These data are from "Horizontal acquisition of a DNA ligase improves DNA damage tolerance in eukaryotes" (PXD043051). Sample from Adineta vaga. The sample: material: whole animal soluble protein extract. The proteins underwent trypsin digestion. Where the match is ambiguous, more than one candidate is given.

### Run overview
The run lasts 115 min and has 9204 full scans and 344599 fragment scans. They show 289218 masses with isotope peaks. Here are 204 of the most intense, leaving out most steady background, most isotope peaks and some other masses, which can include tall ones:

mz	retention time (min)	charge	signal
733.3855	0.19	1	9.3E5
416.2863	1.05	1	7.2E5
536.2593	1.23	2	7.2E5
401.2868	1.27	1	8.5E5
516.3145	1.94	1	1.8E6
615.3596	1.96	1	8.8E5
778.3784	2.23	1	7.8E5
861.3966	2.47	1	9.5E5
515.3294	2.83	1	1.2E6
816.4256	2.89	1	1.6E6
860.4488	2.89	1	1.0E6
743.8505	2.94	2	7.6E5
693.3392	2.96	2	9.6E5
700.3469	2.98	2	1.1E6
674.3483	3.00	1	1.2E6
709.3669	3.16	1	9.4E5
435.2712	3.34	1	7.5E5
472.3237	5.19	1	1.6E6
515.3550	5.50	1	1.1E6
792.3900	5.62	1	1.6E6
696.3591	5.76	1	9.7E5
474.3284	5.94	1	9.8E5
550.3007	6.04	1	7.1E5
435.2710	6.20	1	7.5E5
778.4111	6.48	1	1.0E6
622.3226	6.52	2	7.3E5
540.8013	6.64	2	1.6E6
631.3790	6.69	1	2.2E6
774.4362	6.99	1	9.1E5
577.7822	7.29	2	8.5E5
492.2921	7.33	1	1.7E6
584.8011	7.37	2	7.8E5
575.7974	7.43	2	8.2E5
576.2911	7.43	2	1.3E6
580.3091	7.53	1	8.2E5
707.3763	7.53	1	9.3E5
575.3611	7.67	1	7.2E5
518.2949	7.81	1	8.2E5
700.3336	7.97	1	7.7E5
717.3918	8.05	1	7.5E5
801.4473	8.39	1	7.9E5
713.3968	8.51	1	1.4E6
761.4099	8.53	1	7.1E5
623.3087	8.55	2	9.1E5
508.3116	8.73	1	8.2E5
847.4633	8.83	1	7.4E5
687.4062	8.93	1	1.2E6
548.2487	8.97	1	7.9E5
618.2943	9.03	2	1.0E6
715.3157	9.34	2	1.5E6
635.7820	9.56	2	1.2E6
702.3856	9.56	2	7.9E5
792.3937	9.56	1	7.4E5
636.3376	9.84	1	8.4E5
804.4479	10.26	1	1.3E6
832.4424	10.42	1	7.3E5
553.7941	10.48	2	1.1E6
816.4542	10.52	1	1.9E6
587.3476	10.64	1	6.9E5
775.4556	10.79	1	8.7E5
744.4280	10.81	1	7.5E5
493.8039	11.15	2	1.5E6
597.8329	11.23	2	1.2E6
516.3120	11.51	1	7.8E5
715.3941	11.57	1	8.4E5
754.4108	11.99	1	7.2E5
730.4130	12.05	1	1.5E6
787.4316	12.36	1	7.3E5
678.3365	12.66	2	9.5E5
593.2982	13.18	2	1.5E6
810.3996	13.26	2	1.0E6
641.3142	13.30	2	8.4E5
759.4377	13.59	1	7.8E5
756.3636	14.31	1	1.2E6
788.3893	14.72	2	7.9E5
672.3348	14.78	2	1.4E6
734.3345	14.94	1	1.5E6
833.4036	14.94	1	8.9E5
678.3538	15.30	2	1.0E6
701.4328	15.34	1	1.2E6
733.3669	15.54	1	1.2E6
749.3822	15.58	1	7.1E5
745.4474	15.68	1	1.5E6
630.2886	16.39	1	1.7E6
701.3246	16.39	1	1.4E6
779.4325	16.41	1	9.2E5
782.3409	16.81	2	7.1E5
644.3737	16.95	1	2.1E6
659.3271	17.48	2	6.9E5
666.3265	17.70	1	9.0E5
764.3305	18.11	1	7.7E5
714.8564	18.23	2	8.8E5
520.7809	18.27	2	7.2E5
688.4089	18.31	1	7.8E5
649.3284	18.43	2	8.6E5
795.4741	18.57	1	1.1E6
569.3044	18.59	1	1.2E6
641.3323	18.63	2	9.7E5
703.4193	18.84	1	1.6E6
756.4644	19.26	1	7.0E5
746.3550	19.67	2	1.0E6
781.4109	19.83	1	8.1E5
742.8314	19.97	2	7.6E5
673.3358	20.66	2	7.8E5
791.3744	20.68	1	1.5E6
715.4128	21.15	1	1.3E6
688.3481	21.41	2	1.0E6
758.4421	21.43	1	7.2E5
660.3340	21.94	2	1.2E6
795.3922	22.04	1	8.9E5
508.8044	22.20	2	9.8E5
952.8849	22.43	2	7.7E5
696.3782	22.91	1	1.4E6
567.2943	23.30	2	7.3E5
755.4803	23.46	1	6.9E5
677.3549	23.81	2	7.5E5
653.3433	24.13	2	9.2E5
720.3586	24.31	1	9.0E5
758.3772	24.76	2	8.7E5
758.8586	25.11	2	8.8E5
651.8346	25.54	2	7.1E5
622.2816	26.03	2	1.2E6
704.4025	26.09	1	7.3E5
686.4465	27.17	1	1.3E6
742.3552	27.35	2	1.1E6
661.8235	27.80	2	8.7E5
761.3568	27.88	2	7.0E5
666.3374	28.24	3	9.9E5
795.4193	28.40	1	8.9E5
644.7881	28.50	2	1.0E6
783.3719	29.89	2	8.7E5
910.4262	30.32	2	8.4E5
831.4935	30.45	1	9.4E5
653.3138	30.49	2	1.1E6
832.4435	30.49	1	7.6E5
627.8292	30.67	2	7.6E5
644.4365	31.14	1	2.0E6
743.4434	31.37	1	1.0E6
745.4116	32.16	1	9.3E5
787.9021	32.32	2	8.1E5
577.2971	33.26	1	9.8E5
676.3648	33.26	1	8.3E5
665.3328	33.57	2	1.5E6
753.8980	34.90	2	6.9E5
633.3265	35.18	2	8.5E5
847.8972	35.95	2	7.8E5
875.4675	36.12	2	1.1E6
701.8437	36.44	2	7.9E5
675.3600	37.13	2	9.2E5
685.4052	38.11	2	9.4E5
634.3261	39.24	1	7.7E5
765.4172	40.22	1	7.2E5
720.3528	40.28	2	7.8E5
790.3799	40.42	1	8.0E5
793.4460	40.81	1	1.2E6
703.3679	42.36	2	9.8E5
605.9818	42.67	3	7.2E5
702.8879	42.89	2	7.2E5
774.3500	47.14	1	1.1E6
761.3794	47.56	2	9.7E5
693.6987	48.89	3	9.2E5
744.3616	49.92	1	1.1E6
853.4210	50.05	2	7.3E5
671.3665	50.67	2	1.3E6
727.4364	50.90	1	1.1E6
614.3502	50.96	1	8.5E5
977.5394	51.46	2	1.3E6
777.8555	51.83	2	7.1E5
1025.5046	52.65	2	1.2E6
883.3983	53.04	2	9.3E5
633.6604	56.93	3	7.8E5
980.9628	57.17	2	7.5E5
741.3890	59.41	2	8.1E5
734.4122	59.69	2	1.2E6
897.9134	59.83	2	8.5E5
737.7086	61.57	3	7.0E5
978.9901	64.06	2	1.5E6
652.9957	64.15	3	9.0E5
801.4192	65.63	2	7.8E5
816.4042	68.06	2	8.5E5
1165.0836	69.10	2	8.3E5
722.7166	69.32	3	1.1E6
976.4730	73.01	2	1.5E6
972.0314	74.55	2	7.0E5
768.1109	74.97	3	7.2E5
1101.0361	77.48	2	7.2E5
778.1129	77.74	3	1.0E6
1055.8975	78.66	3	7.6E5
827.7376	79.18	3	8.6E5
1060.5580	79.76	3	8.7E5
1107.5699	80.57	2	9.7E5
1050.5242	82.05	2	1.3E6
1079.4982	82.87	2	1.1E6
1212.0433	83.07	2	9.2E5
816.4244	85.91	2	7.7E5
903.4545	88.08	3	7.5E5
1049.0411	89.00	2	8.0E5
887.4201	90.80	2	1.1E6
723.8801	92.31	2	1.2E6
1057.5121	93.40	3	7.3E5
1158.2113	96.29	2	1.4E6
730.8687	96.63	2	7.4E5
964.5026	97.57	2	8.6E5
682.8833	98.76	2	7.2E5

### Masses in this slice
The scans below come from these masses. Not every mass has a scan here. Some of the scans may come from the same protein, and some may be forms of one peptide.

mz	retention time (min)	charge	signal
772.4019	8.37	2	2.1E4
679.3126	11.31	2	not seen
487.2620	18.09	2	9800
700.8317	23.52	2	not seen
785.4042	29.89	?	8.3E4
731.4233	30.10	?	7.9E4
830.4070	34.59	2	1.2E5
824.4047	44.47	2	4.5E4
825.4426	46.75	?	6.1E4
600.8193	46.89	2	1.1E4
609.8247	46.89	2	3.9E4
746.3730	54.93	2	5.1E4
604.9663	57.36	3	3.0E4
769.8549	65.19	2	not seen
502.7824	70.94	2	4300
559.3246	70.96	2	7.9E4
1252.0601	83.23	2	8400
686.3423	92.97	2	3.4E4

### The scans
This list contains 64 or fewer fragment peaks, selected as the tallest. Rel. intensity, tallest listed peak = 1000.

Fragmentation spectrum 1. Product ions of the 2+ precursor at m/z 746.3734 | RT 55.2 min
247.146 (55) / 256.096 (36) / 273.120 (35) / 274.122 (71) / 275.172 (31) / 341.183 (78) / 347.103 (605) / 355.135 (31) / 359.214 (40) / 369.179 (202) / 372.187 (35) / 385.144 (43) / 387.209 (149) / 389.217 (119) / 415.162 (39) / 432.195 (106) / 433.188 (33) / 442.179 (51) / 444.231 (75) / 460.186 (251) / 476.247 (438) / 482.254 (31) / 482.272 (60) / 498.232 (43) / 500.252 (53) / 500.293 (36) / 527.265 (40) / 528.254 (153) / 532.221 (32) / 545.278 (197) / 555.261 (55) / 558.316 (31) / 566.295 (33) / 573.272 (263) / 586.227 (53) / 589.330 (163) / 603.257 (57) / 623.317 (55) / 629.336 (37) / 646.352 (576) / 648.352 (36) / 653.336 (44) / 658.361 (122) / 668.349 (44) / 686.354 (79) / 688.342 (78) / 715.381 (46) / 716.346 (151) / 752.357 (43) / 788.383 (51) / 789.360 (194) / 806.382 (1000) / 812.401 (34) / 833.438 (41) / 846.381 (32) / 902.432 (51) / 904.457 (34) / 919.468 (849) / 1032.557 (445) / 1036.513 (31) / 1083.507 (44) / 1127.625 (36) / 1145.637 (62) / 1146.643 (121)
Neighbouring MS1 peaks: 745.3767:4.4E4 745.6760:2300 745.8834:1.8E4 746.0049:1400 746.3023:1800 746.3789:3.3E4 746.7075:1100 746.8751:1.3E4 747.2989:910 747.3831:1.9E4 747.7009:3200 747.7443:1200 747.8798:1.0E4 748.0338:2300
Assignments: 275.172 = y3 +AGK, 389.217 = y4 +N, 476.247 = y5 +S, 589.330 = y6 +I, 646.352 = y7 +G, 806.382 = y8 +C[Carbamidomethyl], 919.468 = y9 +L, 1032.557 = y10 +L, 1145.637 = y11 +L, 653.336 = y12^2 +C[Carbamidomethyl], 347.103 = b3 +GEC[Carbamidomethyl], 460.186 = b4 +L, 573.272 = b5 +L, 686.354 = b6 +L, 846.381 = b7 +C[Carbamidomethyl], 372.187 = y4-NH3, 789.360 = y8-NH3, 1127.625 = y11-H2O, 442.179 = b4-H2O, 555.261 = b5-H2O, 668.349 = b6-H2O, 432.195 = a4, 545.278 = a5, 658.361 = a6, 273.120 = SNA internal, 274.122 = C[Carbamidomethyl]L internal, 387.209 = C[Carbamidomethyl]LL internal, 444.231 = LLC[Carbamidomethyl]G internal, 500.293 = C[Carbamidomethyl]LLL internal
Interpretation: GEC[Carbamidomethyl]LLLC[Carbamidomethyl]GISNAGK [0.99]
Protein: Signal recognition particle receptor subunit beta (EDS130_LOCUS13958, A0A815QXR8, Adineta ricciae)

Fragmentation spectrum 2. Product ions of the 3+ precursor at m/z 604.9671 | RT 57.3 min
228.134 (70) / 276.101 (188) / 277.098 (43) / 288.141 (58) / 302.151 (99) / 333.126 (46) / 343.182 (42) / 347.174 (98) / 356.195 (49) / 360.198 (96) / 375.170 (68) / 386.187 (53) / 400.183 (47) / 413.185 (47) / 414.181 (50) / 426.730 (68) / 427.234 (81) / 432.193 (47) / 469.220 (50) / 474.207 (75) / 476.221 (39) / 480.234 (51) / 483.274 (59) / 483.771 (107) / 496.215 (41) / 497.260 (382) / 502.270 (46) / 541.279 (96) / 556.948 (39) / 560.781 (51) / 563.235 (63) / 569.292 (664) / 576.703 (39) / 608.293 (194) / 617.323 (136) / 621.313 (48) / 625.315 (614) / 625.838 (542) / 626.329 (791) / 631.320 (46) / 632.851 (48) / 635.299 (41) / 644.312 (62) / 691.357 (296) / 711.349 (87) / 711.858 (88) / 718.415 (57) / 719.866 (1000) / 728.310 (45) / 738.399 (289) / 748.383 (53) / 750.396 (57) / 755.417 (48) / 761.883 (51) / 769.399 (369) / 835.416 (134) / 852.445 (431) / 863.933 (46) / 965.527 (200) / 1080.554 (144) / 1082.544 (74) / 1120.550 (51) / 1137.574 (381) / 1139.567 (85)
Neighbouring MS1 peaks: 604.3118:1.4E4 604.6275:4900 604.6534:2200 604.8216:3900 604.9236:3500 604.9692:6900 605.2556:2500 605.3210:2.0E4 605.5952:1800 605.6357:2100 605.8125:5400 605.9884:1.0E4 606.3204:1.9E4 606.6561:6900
Assignments: none
Interpretation: no peptide assigned

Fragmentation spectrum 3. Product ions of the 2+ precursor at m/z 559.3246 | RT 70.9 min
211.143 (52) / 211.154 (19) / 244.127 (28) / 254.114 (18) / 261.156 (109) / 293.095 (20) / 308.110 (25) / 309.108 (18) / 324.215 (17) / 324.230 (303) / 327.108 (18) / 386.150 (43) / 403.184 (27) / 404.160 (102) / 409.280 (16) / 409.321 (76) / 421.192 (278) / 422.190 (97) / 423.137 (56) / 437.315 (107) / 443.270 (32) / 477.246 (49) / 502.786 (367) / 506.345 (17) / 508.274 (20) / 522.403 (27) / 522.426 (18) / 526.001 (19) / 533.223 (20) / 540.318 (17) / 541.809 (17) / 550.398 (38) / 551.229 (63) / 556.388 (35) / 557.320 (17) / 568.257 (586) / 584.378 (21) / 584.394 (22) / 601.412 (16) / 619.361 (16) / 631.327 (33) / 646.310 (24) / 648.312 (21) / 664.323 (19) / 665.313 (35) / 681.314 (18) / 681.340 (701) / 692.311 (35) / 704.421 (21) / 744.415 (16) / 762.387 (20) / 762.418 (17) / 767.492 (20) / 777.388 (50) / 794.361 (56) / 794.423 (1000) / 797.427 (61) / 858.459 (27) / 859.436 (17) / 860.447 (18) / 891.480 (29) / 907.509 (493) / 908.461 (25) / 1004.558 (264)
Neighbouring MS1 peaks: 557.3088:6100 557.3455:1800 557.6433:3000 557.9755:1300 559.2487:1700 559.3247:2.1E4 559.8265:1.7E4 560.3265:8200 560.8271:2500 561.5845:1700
Assignments: 261.156 = y2 +NK, 421.192 = y3 +C[Carbamidomethyl], 568.257 = y4 +F, 681.340 = y5 +I, 794.423 = y6 +L, 907.509 = y7 +L, 1004.558 = y8 +P, 502.786 = y8^2, 211.143 = b2 +LP, 324.230 = b3 +L, 437.315 = b4 +L, 550.398 = b5 +I, 244.127 = y2-NH3, 404.160 = y3-NH3, 551.229 = y4-NH3, 664.323 = y5-NH3, 777.388 = y6-NH3, 409.321 = a4, 522.403 = a5, 744.415 = PLLIFC[Carbamidomethyl] internal
Interpretation: LPLLIFC[Carbamidomethyl]NK [0.80] / IPLLIFC[Carbamidomethyl]NK [0.15]
Mass alone cannot separate the I and L versions.
Protein: Signal recognition particle receptor subunit beta (EDS130_LOCUS13958, A0A815QXR8, Adineta ricciae)

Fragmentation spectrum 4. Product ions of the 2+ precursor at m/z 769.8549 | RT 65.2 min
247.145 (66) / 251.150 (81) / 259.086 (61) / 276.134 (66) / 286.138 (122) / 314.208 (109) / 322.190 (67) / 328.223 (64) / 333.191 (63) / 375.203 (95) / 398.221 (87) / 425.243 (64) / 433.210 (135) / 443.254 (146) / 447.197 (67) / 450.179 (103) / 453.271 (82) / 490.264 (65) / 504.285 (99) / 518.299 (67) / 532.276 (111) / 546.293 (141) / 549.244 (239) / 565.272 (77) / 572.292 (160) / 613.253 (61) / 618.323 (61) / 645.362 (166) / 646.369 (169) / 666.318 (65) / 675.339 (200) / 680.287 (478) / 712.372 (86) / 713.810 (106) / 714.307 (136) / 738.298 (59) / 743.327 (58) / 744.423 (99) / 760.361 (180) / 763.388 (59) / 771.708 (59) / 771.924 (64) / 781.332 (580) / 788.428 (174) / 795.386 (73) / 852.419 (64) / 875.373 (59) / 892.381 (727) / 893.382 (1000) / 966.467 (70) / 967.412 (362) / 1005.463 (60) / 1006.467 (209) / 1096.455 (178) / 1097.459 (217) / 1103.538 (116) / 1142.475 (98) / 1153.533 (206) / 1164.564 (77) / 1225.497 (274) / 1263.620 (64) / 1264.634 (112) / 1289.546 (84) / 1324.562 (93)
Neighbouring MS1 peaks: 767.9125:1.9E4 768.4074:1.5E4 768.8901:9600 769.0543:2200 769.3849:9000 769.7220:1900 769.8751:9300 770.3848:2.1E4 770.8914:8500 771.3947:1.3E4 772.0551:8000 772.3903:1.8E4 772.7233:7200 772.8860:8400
Assignments: 450.179 = y3 +C[Carbamidomethyl]DR, 549.244 = y4 +V, 680.287 = y5 +M, 781.332 = y6 +T, 967.412 = y7 +W, 1096.455 = y8 +E, 1225.497 = y9 +E, 613.253 = y9^2, 1324.562 = y10 +V, 314.208 = b3 +TLV, 443.254 = b4 +E, 572.292 = b5 +E, 425.243 = b4-H2O, 1097.459 = y8 iso1
Interpretation: TLVEEWTMVC[Carbamidomethyl]DR [0.99]
Protein: Major facilitator superfamily (MFS) profile domain-containing protein (JYZ213_LOCUS10134, A0A813Z4F0, Adineta steineri)
Probably mixed in: VGEVFLPDDQDFR (2+), giving 286.138 = b3, 322.190 = y2, 532.276 = b5, 565.272 = y4, 645.362 = b6, 892.381 = y7, 1005.463 = y8

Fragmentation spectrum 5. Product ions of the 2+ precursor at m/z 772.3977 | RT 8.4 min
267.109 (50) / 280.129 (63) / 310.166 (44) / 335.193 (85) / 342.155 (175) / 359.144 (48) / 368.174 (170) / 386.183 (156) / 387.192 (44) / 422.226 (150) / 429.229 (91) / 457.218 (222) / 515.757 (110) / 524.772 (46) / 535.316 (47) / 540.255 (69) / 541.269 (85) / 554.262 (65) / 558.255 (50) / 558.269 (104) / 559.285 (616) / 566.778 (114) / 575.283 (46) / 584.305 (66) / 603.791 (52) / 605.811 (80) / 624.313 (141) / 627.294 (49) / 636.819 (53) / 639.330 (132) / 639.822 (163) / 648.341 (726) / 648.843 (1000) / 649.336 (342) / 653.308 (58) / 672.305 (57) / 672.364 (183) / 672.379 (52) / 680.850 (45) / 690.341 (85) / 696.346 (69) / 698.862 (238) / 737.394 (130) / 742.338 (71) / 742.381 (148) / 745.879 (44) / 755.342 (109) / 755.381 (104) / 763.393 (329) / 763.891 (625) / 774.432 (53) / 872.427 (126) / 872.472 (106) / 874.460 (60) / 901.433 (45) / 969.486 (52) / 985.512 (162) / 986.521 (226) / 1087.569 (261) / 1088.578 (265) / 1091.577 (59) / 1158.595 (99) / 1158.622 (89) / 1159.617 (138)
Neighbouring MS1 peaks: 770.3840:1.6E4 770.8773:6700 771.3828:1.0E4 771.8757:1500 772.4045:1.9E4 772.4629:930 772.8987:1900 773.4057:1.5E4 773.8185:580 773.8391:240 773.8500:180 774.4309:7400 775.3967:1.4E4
Assignments: 335.193 = y3 +STK, 422.226 = y4 +S, 559.285 = y5 +H, 672.364 = y6 +I, 872.472 = y8 +TV, 986.521 = y9 +N, 1087.569 = y10 +T, 1158.622 = y11 +A, 648.341 = y12^2 +H, 698.862 = y13^2 +T, 386.183 = b3 +FTH, 457.218 = b4 +A, 558.269 = b5 +T, 672.305 = b6 +N, 872.427 = b8 +TV, 985.512 = b9 +I, 541.269 = y5-H2O, 969.486 = y9-NH3, 639.330 = y12-H2O^2, 368.174 = b3-H2O, 540.255 = b5-H2O, 755.342 = b7-H2O, 639.822 = b12-H2O^2, 690.341 = b13-H2O^2, 763.393 = parent-H2O^2, 763.891 = parent-NH3^2, 648.843 = y12^2 iso1, 1088.578 = y10 iso1
Interpretation: FTHATNTVIHSSTK [0.99]
Protein: Uncharacterized protein (XAT740_LOCUS31981, A0A815HZ03, Adineta ricciae)

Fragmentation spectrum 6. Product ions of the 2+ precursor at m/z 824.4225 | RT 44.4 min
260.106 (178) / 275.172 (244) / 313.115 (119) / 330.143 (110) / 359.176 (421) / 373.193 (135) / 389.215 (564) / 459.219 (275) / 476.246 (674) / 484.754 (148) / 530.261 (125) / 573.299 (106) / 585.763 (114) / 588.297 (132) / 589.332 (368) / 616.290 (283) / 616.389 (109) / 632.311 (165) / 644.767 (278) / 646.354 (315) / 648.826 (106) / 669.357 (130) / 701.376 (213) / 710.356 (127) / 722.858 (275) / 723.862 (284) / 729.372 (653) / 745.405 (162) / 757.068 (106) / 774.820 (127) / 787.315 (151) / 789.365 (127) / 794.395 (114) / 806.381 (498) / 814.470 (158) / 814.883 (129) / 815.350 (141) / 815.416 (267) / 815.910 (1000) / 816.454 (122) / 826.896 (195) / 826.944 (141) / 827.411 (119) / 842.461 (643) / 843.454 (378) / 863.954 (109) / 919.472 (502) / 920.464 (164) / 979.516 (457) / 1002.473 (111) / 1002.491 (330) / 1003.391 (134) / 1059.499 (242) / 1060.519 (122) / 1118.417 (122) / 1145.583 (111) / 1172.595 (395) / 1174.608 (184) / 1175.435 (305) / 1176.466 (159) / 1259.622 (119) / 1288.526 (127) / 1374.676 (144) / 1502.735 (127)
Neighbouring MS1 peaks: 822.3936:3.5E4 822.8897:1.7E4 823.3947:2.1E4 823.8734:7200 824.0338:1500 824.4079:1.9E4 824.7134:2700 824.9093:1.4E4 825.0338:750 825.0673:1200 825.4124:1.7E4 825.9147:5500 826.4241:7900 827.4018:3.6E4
Compared with scan 1, the neutral mass is about 156.10 Da heavier. Shared peaks include scan 1's y3, y4, y5, y6, y7, y8 and y9. Moved by the same mass: that scan's b4 to 616.290 (b5 here), b5 to 729.372 (b6 here), b6 to 842.461 (b7 here), b7 to 1002.491 (b8 here).
Assignments: 275.172 = y3 +AGK, 389.215 = y4 +N, 476.246 = y5 +S, 589.332 = y6 +I, 646.354 = y7 +G, 806.381 = y8 +C[Carbamidomethyl], 919.472 = y9 +L, 616.290 = b5, 729.372 = b6 +L, 842.461 = b7 +L, 1002.491 = b8 +C[Carbamidomethyl], 1059.499 = b9 +G, 530.261 = b9^2, 1172.595 = b10 +I, 1259.622 = b11 +S, 722.858 = b13^2 +NA, 459.219 = y5-NH3, 789.365 = y8-NH3, 588.297 = a5, 701.376 = a6, 815.416 = parent-H2O^2, 815.910 = parent-NH3^2, 330.143 = SNAG internal
Interpretation: RGEC[Carbamidomethyl]LLLC[Carbamidomethyl]GISNAGK [0.99]
Protein: Signal recognition particle receptor subunit beta (EDS130_LOCUS13958, A0A815QXR8, Adineta ricciae)

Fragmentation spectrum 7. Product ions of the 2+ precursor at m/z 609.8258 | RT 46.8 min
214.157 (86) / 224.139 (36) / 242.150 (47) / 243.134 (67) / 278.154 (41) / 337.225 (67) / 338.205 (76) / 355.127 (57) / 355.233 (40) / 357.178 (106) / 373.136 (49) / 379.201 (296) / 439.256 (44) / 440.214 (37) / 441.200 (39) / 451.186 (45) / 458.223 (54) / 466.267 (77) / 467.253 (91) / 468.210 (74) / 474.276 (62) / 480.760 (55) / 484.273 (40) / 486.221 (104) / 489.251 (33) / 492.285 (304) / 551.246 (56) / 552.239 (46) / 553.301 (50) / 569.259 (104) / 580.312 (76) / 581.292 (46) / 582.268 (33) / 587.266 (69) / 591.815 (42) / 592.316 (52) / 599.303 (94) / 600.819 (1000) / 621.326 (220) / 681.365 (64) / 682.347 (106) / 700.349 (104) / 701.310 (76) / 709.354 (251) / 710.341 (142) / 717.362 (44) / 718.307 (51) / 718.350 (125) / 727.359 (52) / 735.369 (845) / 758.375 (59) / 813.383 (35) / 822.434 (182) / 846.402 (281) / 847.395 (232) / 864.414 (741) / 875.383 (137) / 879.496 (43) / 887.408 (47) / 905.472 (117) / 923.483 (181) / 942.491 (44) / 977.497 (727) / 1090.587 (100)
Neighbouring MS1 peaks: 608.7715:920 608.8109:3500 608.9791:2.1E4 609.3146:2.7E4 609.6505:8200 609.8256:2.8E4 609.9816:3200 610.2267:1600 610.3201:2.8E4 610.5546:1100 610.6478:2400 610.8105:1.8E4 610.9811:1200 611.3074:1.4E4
Assignments: 278.154 = y2 +MK, 379.201 = y3 +T, 492.285 = y4 +L, 621.326 = y5 +E, 735.369 = y6 +N, 864.414 = y7 +E, 977.497 = y8 +L, 489.251 = y8^2, 1090.587 = y9 +L, 242.150 = b2 +QL, 355.233 = b3 +L, 484.273 = b4 +E, 727.359 = b6 +NE, 474.276 = y4-H2O, 717.362 = y6-H2O, 718.350 = y6-NH3, 846.402 = y7-H2O, 847.395 = y7-NH3, 224.139 = b2-H2O, 337.225 = b3-H2O, 338.205 = b3-NH3, 466.267 = b4-H2O, 467.253 = b4-NH3, 580.312 = b5-H2O, 581.292 = b5-NH3, 709.354 = b6-H2O, 710.341 = b6-NH3, 822.434 = b7-H2O, 923.483 = b8-H2O, 214.157 = a2, 600.819 = parent-H2O^2, 243.134 = LE internal, 355.127 = ENE-H2O internal, 357.178 = LEN internal, 373.136 = ENE internal, 458.223 = NELT internal, 486.221 = LENE internal
Interpretation: QLLENELTMK [0.99]
Protein: Signal recognition particle receptor subunit beta (EDS130_LOCUS13958, A0A815QXR8, Adineta ricciae)

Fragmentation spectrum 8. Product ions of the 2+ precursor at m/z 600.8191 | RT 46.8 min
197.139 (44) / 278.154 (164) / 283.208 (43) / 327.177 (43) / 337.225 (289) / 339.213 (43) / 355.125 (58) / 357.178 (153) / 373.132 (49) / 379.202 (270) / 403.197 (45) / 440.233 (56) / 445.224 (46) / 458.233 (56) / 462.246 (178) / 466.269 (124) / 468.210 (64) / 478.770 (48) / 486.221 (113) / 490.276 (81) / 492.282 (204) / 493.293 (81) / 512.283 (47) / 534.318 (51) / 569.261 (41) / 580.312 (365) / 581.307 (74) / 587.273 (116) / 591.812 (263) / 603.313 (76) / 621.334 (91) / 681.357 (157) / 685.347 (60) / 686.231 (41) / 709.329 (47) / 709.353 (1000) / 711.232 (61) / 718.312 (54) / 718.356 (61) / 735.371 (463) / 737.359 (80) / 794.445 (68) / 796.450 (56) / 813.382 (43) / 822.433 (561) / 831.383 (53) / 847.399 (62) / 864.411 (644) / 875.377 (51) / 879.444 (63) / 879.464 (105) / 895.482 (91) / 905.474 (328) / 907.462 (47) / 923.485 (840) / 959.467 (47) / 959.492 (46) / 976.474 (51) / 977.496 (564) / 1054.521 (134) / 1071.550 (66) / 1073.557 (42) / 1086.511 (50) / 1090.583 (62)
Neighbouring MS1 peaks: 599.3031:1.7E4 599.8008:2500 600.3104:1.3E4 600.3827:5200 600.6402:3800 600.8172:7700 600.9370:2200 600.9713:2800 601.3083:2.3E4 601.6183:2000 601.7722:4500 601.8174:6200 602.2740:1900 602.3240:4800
Assignments: none
Interpretation: no reliable match

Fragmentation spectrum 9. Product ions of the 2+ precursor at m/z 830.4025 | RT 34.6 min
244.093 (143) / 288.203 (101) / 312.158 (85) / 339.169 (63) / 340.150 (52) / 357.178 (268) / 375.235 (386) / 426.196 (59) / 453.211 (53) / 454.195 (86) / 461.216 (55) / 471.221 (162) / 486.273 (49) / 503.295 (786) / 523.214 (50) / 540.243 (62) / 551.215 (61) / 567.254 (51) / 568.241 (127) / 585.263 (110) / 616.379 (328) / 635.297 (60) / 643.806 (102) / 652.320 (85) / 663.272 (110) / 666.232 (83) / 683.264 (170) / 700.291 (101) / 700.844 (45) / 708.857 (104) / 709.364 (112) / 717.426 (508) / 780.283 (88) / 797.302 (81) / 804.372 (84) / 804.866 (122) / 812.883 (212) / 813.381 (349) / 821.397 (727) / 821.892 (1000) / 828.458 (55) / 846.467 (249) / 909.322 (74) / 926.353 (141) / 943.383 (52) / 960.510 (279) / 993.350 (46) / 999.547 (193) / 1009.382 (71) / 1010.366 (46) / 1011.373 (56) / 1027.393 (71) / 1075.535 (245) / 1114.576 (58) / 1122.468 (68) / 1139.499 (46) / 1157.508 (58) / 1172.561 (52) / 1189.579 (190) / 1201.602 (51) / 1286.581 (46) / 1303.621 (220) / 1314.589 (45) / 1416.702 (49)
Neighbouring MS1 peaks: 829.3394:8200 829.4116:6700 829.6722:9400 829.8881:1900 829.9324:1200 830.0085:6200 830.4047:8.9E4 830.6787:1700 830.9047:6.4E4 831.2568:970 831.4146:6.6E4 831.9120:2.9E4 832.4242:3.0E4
Assignments: 288.203 = y2 +IR, 375.235 = y3 +S, 503.295 = y4 +Q, 616.379 = y5 +I, 717.426 = y6 +T, 846.467 = y7 +E, 960.510 = y8 +N, 1075.535 = y9 +D, 1189.579 = y10 +N, 1303.621 = y11 +N, 652.320 = y11^2, 1416.702 = y12 +I, 708.857 = y12^2, 244.093 = b2 +QD, 357.178 = b3 +I, 471.221 = b4 +N, 585.263 = b5 +N, 700.291 = b6 +D, 943.383 = b8 +NE, 1157.508 = b10 +TI, 486.273 = y4-NH3, 828.458 = y7-H2O, 1172.561 = y10-NH3, 643.806 = y11-NH3^2, 339.169 = b3-H2O, 340.150 = b3-NH3, 453.211 = b4-H2O, 454.195 = b4-NH3, 567.254 = b5-H2O, 568.241 = b5-NH3, 683.264 = b6-NH3, 797.302 = b7-NH3, 926.353 = b8-NH3, 1027.393 = b9-NH3, 1139.499 = b10-H2O, 821.397 = parent-H2O^2, 821.892 = parent-NH3^2, 709.364 = y12^2 iso1
Interpretation: QDINNDNETIQSIR [0.99]
Protein: a variant or close relative of Signal recognition particle receptor subunit beta (EDS130_LOCUS13958, A0A815QXR8, Adineta ricciae)

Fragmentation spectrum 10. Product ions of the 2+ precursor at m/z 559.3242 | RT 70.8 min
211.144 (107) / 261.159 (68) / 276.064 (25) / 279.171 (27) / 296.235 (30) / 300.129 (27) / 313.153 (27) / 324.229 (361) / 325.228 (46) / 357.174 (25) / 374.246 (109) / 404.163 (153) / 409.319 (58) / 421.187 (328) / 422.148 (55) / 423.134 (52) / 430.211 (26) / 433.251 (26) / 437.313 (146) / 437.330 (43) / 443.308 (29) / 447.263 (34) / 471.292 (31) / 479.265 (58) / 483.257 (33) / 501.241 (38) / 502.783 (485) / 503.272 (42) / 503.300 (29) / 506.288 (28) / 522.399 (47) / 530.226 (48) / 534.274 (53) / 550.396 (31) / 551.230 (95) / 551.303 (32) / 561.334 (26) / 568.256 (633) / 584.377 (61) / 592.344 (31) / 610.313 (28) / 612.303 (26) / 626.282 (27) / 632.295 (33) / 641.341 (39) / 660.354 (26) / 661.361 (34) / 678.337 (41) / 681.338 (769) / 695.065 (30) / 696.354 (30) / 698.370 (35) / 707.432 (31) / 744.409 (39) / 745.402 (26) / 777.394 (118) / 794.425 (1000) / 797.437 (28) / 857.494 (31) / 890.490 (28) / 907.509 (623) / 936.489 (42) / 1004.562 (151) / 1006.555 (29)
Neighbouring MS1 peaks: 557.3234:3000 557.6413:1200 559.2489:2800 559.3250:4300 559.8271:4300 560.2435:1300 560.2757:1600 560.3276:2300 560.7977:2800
Assignments: 261.159 = y2 +NK, 421.187 = y3 +C[Carbamidomethyl], 568.256 = y4 +F, 681.338 = y5 +I, 794.425 = y6 +L, 907.509 = y7 +L, 1004.562 = y8 +P, 502.783 = y8^2, 211.144 = b2 +LP, 324.229 = b3 +L, 437.313 = b4 +L, 550.396 = b5 +I, 857.494 = b7 +FC[Carbamidomethyl], 404.163 = y3-NH3, 551.230 = y4-NH3, 777.394 = y6-NH3, 890.490 = y7-NH3, 296.235 = a3, 409.319 = a4, 522.399 = a5, 374.246 = LIF internal, 422.148 = FC[Carbamidomethyl]N internal, 534.274 = LIFC[Carbamidomethyl] internal, 584.377 = PLLIF internal, 744.409 = PLLIFC[Carbamidomethyl] internal
Interpretation: LPLLIFC[Carbamidomethyl]NK [0.80] / IPLLIFC[Carbamidomethyl]NK [0.15]
Mass alone cannot separate the I and L versions.
Protein: Signal recognition particle receptor subunit beta (EDS130_LOCUS13958, A0A815QXR8, Adineta ricciae)

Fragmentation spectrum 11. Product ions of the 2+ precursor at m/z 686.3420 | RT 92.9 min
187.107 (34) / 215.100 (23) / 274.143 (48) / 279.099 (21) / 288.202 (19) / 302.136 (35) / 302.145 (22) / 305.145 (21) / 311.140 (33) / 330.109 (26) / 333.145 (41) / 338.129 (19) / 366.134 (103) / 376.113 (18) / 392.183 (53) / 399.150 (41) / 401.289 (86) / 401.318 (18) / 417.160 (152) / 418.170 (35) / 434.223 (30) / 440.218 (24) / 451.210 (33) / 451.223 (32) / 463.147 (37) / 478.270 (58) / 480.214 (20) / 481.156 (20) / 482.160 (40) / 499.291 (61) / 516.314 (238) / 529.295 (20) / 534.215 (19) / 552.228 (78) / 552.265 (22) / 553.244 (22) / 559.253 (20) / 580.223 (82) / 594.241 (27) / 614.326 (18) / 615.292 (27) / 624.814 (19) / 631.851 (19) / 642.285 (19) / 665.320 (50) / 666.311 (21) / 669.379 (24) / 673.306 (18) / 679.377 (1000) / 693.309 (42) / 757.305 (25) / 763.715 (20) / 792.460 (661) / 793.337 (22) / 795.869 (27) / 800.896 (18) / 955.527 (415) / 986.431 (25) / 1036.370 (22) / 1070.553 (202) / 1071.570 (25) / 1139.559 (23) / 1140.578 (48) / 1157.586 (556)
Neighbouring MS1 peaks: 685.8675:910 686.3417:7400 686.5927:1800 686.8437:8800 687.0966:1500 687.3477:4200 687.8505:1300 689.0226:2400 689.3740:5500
Assignments: 288.202 = y2 +LR, 401.289 = y3 +I, 516.314 = y4 +D, 679.377 = y5 +Y, 792.460 = y6 +L, 955.527 = y7 +Y, 478.270 = y7^2, 1070.553 = y8 +D, 1157.586 = y9 +S, 215.100 = b2 +DV, 302.136 = b3 +S, 417.160 = b4 +D, 580.223 = b5 +Y, 693.309 = b6 +L, 499.291 = y4-NH3, 1139.559 = y9-H2O, 399.150 = b4-H2O, 187.107 = a2, 274.143 = a3, 552.228 = a5, 279.099 = DY internal, 392.183 = DYL internal, 440.218 = YLY internal
Interpretation: DVSDYLYDILR [0.99]
Protein: Signal recognition particle receptor subunit beta (EDS130_LOCUS13958, A0A815QXR8, Adineta ricciae)

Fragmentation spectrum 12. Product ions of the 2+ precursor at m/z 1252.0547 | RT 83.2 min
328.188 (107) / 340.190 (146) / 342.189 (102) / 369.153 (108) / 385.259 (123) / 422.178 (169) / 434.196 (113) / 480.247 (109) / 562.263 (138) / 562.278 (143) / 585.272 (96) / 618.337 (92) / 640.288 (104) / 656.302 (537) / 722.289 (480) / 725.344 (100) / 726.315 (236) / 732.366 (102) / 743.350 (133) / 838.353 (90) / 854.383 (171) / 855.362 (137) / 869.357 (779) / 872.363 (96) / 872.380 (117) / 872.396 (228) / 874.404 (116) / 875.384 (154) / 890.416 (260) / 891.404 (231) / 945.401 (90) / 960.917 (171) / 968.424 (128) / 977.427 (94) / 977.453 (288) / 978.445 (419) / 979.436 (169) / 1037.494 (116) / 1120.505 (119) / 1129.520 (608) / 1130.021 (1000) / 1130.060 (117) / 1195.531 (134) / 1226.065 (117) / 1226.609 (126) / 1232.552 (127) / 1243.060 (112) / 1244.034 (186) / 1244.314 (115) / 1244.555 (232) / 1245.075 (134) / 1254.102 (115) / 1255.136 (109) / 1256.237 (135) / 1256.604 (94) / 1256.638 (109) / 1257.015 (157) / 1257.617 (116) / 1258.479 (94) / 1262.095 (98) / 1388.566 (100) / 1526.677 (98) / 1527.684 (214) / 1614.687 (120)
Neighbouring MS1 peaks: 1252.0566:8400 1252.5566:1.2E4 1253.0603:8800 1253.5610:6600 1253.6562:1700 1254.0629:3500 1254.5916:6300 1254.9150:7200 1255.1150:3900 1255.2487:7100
Assignments: 434.196 = y4, 562.263 = y6 +GA, 722.289 = y7 +C[Carbamidomethyl], 869.357 = y8 +F, 968.424 = y9 +V, 1526.677 = y14, 1129.520 = y21^2, 585.272 = b5, 656.302 = b6 +A, 743.350 = b7 +S, 890.416 = b8 +F, 977.427 = b9 +S, 872.380 = y16-NH3^2, 1120.505 = y21-H2O^2, 726.315 = b7-NH3, 872.396 = b8-H2O, 1243.060 = parent-H2O^2, 340.190 = PIE internal, 1130.021 = y21^2 iso1
Interpretation: NMPIEASFSPDAQFVFC[Carbamidomethyl]GASDGR [0.99]
Protein: Uncharacterized protein (XAT740_LOCUS31981, A0A815HZ03, Adineta ricciae)

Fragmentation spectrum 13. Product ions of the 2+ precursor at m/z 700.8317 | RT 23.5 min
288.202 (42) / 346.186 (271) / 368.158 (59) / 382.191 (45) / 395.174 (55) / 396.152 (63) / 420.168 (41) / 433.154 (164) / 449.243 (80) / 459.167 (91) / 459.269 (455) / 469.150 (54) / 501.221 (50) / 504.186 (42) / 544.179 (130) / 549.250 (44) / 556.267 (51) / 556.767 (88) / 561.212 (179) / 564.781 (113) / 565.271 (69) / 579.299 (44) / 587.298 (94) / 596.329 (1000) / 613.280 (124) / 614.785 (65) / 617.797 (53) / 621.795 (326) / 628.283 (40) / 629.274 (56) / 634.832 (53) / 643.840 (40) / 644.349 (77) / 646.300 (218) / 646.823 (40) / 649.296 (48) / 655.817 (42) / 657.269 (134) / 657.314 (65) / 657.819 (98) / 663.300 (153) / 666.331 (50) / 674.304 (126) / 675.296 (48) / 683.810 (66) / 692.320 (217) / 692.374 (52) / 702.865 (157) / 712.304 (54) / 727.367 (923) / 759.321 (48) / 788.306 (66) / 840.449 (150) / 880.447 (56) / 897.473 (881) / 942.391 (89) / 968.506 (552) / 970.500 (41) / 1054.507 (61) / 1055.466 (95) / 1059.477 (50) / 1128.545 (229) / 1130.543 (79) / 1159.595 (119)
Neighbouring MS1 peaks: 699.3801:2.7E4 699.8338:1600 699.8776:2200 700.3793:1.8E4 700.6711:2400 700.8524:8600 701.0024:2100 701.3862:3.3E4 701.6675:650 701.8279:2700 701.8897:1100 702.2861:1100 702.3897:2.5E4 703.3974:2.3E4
Assignments: 346.186 = y3 +NGR, 459.269 = y4 +L, 596.329 = y5 +H, 727.367 = y6 +M, 840.449 = y7 +L, 897.473 = y8 +G, 449.243 = y8^2, 968.506 = y9 +A, 1128.545 = y10 +C[Carbamidomethyl], 564.781 = y10^2, 621.795 = y11^2 +N, 657.314 = y12^2 +A, 433.154 = b4, 504.186 = b5 +A, 561.212 = b6 +G, 674.304 = b7 +L, 942.391 = b9 +MH, 1055.466 = b10 +L, 579.299 = y5-NH3, 880.447 = y8-NH3, 556.267 = y10-NH3^2, 613.280 = y11-NH3^2, 544.179 = b6-NH3, 657.269 = b7-NH3, 788.306 = b8-NH3, 646.300 = a7, 692.320 = parent-NH3^2, 382.191 = LMH internal, 657.819 = y12^2 iso1
Interpretation: SANC[Carbamidomethyl]AGLMHLNGR [0.99]
Protein: Uncharacterized protein (XAT740_LOCUS31981, A0A815HZ03, Adineta ricciae)

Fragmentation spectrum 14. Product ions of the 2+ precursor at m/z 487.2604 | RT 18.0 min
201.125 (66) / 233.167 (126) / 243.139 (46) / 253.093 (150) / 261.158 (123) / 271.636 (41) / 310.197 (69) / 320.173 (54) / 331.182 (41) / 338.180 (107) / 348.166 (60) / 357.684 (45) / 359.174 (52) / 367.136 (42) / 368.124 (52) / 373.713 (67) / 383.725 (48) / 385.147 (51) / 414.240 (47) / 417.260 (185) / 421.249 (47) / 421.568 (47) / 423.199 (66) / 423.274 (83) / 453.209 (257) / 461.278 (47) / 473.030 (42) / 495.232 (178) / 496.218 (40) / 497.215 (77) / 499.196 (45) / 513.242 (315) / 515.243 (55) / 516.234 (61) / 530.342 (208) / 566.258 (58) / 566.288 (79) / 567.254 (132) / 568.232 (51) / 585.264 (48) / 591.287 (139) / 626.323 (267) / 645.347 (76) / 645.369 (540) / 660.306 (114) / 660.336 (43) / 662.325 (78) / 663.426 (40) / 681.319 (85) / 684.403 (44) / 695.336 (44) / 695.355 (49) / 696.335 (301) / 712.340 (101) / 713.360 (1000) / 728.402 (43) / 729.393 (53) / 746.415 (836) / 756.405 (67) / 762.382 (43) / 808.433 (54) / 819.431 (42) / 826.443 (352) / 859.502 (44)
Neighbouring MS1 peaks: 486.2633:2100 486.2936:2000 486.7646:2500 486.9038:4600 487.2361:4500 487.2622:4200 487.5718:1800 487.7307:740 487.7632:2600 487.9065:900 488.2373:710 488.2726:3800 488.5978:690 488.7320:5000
Assignments: 513.242 = y4, 626.323 = y5 +L, 826.443 = y7 +LS, 261.158 = b2 +FL, 461.278 = b4 +SL, 713.360 = b6 +HD, 495.232 = y4-H2O, 496.218 = y4-NH3, 696.335 = y6-NH3, 808.433 = y7-H2O, 695.355 = b6-H2O, 233.167 = a2, 320.173 = SLH-H2O internal, 338.180 = SLH internal, 367.136 = HDN internal, 453.209 = SLHD internal
Interpretation: FLSLHDNK [0.95]
Protein: Uncharacterized protein (XAT740_LOCUS31981, A0A815HZ03, Adineta ricciae)

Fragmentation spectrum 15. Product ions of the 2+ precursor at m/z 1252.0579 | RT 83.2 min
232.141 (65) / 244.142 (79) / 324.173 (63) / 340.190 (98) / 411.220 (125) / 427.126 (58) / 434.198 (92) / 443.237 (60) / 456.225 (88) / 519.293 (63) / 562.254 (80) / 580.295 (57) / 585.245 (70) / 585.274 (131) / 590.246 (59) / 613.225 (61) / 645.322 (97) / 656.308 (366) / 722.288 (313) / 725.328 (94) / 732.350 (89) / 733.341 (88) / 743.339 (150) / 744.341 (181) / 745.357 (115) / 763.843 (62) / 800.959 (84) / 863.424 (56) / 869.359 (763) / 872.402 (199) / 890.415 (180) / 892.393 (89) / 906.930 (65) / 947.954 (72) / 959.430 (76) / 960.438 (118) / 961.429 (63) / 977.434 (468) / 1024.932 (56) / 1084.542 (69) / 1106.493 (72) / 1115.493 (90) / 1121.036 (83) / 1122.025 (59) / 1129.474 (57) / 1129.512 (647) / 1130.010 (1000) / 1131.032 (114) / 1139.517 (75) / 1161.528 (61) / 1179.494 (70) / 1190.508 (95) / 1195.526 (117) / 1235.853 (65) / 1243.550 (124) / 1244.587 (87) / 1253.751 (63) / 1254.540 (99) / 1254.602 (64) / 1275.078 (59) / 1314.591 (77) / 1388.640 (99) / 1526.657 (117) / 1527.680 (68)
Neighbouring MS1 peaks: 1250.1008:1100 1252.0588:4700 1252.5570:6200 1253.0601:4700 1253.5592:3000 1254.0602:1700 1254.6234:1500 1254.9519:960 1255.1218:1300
The same precursor as scan 12 and at about the same time. Shared peaks include scan 12's b8, b9, y4, y6, y7, y8, y14 and y21^2.
Assignments: 232.141 = y2 +GR, 434.198 = y4 +SD, 562.254 = y6 +GA, 722.288 = y7 +C[Carbamidomethyl], 869.359 = y8 +F, 1115.493 = y10 +FV, 1243.550 = y11 +Q, 1314.591 = y12 +A, 1526.657 = y14 +PD, 763.843 = y14^2, 1129.512 = y21^2, 456.225 = b4, 585.274 = b5 +E, 656.308 = b6 +A, 743.339 = b7 +S, 890.415 = b8 +F, 977.434 = b9 +S, 1388.640 = b13, 725.328 = b7-H2O, 872.402 = b8-H2O, 959.430 = b9-H2O, 340.190 = PIE internal, 645.322 = PIEASF internal, 1130.010 = y21^2 iso1
Interpretation: NMPIEASFSPDAQFVFC[Carbamidomethyl]GASDGR [0.99]
Protein: Uncharacterized protein (XAT740_LOCUS31981, A0A815HZ03, Adineta ricciae)

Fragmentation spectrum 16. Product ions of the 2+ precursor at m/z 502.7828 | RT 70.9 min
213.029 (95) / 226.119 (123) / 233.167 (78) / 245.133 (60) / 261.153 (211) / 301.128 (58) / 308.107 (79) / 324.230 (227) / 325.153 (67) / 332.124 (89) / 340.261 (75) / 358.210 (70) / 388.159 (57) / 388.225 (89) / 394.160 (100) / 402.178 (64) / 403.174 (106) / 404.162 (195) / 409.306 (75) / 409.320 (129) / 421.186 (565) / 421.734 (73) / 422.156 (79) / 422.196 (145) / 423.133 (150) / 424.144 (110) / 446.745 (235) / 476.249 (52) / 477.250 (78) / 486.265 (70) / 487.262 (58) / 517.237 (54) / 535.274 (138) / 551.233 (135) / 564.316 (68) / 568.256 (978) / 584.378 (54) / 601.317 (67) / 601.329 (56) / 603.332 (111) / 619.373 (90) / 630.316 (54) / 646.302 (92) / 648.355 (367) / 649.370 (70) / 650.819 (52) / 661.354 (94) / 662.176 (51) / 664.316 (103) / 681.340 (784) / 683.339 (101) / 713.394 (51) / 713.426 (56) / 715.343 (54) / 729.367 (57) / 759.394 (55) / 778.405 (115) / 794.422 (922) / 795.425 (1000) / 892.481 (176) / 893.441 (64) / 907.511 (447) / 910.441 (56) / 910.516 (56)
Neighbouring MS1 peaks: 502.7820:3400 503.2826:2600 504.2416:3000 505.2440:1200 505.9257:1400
Assignments: 261.153 = y2 +NK, 421.186 = y3 +C[Carbamidomethyl], 568.256 = y4 +F, 681.340 = y5 +I, 794.422 = y6 +L, 907.511 = y7 +L, 324.230 = b3 +PLL, 584.378 = b5 +IF, 403.174 = y3-H2O, 404.162 = y3-NH3, 551.233 = y4-NH3, 664.316 = y5-NH3, 308.107 = FC[Carbamidomethyl] internal, 340.261 = LLI internal
Interpretation: PLLIFC[Carbamidomethyl]NK [0.99]
Protein: Signal recognition particle receptor subunit beta (EDS130_LOCUS13958, A0A815QXR8, Adineta ricciae)

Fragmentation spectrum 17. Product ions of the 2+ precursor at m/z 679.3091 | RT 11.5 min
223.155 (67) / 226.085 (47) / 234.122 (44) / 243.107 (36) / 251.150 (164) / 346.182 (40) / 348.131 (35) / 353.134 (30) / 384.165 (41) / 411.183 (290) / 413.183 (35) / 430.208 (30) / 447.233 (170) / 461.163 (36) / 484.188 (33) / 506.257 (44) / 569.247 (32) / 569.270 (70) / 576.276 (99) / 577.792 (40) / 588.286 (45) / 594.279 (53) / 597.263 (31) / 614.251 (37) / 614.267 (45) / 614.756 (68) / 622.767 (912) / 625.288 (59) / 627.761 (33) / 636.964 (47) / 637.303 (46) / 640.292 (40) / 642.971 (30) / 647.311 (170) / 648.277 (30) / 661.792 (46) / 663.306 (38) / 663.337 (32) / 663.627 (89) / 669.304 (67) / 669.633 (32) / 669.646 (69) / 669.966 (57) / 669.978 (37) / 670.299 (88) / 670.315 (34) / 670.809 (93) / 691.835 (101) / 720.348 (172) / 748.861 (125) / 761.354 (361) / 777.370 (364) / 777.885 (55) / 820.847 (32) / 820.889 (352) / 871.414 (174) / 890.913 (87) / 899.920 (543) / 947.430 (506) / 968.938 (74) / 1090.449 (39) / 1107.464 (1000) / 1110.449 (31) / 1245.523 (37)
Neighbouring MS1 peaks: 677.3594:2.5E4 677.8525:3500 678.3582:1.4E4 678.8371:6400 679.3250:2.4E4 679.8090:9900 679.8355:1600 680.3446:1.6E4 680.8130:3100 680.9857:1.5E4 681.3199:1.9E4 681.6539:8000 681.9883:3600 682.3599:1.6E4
Assignments: 346.182 = y3 +GNR, 447.233 = y4 +T, 576.276 = y5 +E, 647.311 = y6 +A, 761.354 = y7 +N, 947.430 = y8 +W, 1107.464 = y9 +C[Carbamidomethyl], 622.767 = y10^2 +H, 251.150 = b2 +IH, 411.183 = b3 +C[Carbamidomethyl], 597.263 = b4 +W, 430.208 = y4-NH3, 1090.449 = y9-NH3, 614.251 = y10-NH3^2, 223.155 = a2, 670.299 = parent-H2O^2, 461.163 = C[Carbamidomethyl]WN internal
Interpretation: IHC[Carbamidomethyl]WNAETGNR [0.99]
Protein: Uncharacterized protein (XAT740_LOCUS31981, A0A815HZ03, Adineta ricciae)

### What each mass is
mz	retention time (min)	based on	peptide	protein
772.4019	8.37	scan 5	FTHATNTVIHSSTK	Uncharacterized protein (A0A815HZ03)
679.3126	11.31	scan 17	IHC[Carbamidomethyl]WNAETGNR	Uncharacterized protein (A0A815HZ03)
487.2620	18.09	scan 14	FLSLHDNK	Uncharacterized protein (A0A815HZ03)
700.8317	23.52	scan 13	SANC[Carbamidomethyl]AGLMHLNGR	Uncharacterized protein (A0A815HZ03)
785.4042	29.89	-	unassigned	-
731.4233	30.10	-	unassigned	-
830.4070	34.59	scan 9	QDINNDNETIQSIR	a variant or close relative of Signal recognition particle receptor subunit beta (A0A815QXR8)
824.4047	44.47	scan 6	RGEC[Carbamidomethyl]LLLC[Carbamidomethyl]GISNAGK	Signal recognition particle receptor subunit beta (A0A815QXR8)
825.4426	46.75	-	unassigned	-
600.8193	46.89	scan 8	unassigned	-
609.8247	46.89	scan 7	QLLENELTMK	Signal recognition particle receptor subunit beta (A0A815QXR8)
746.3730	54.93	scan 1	GEC[Carbamidomethyl]LLLC[Carbamidomethyl]GISNAGK	Signal recognition particle receptor subunit beta (A0A815QXR8)
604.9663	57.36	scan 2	unassigned	-
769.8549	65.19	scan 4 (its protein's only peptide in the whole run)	TLVEEWTMVC[Carbamidomethyl]DR	Major facilitator superfamily (MFS) profile domain-containing protein (A0A813Z4F0) (rests on one peptide)
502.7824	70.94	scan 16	PLLIFC[Carbamidomethyl]NK	Signal recognition particle receptor subunit beta (A0A815QXR8)
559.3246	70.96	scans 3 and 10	LPLLIFC[Carbamidomethyl]NK (I or L uncertain)	Signal recognition particle receptor subunit beta (A0A815QXR8)
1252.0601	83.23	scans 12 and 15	NMPIEASFSPDAQFVFC[Carbamidomethyl]GASDGR	Uncharacterized protein (A0A815HZ03)
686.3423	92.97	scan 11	DVSDYLYDILR	Signal recognition particle receptor subunit beta (A0A815QXR8)

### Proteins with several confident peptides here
- Scans 1, 3, 6, 7, 9, 10, 11 and 16: 7 peptides of Signal recognition particle receptor subunit beta (EDS130_LOCUS13958, A0A815QXR8, Adineta ricciae) or of its close relatives.
- Scans 5, 12, 13, 14, 15 and 17: 5 peptides of Uncharacterized protein (XAT740_LOCUS31981, A0A815HZ03, Adineta ricciae). These scans cover residues 101-114, 139-146, 186-198 and 288-321 of its 362 residues.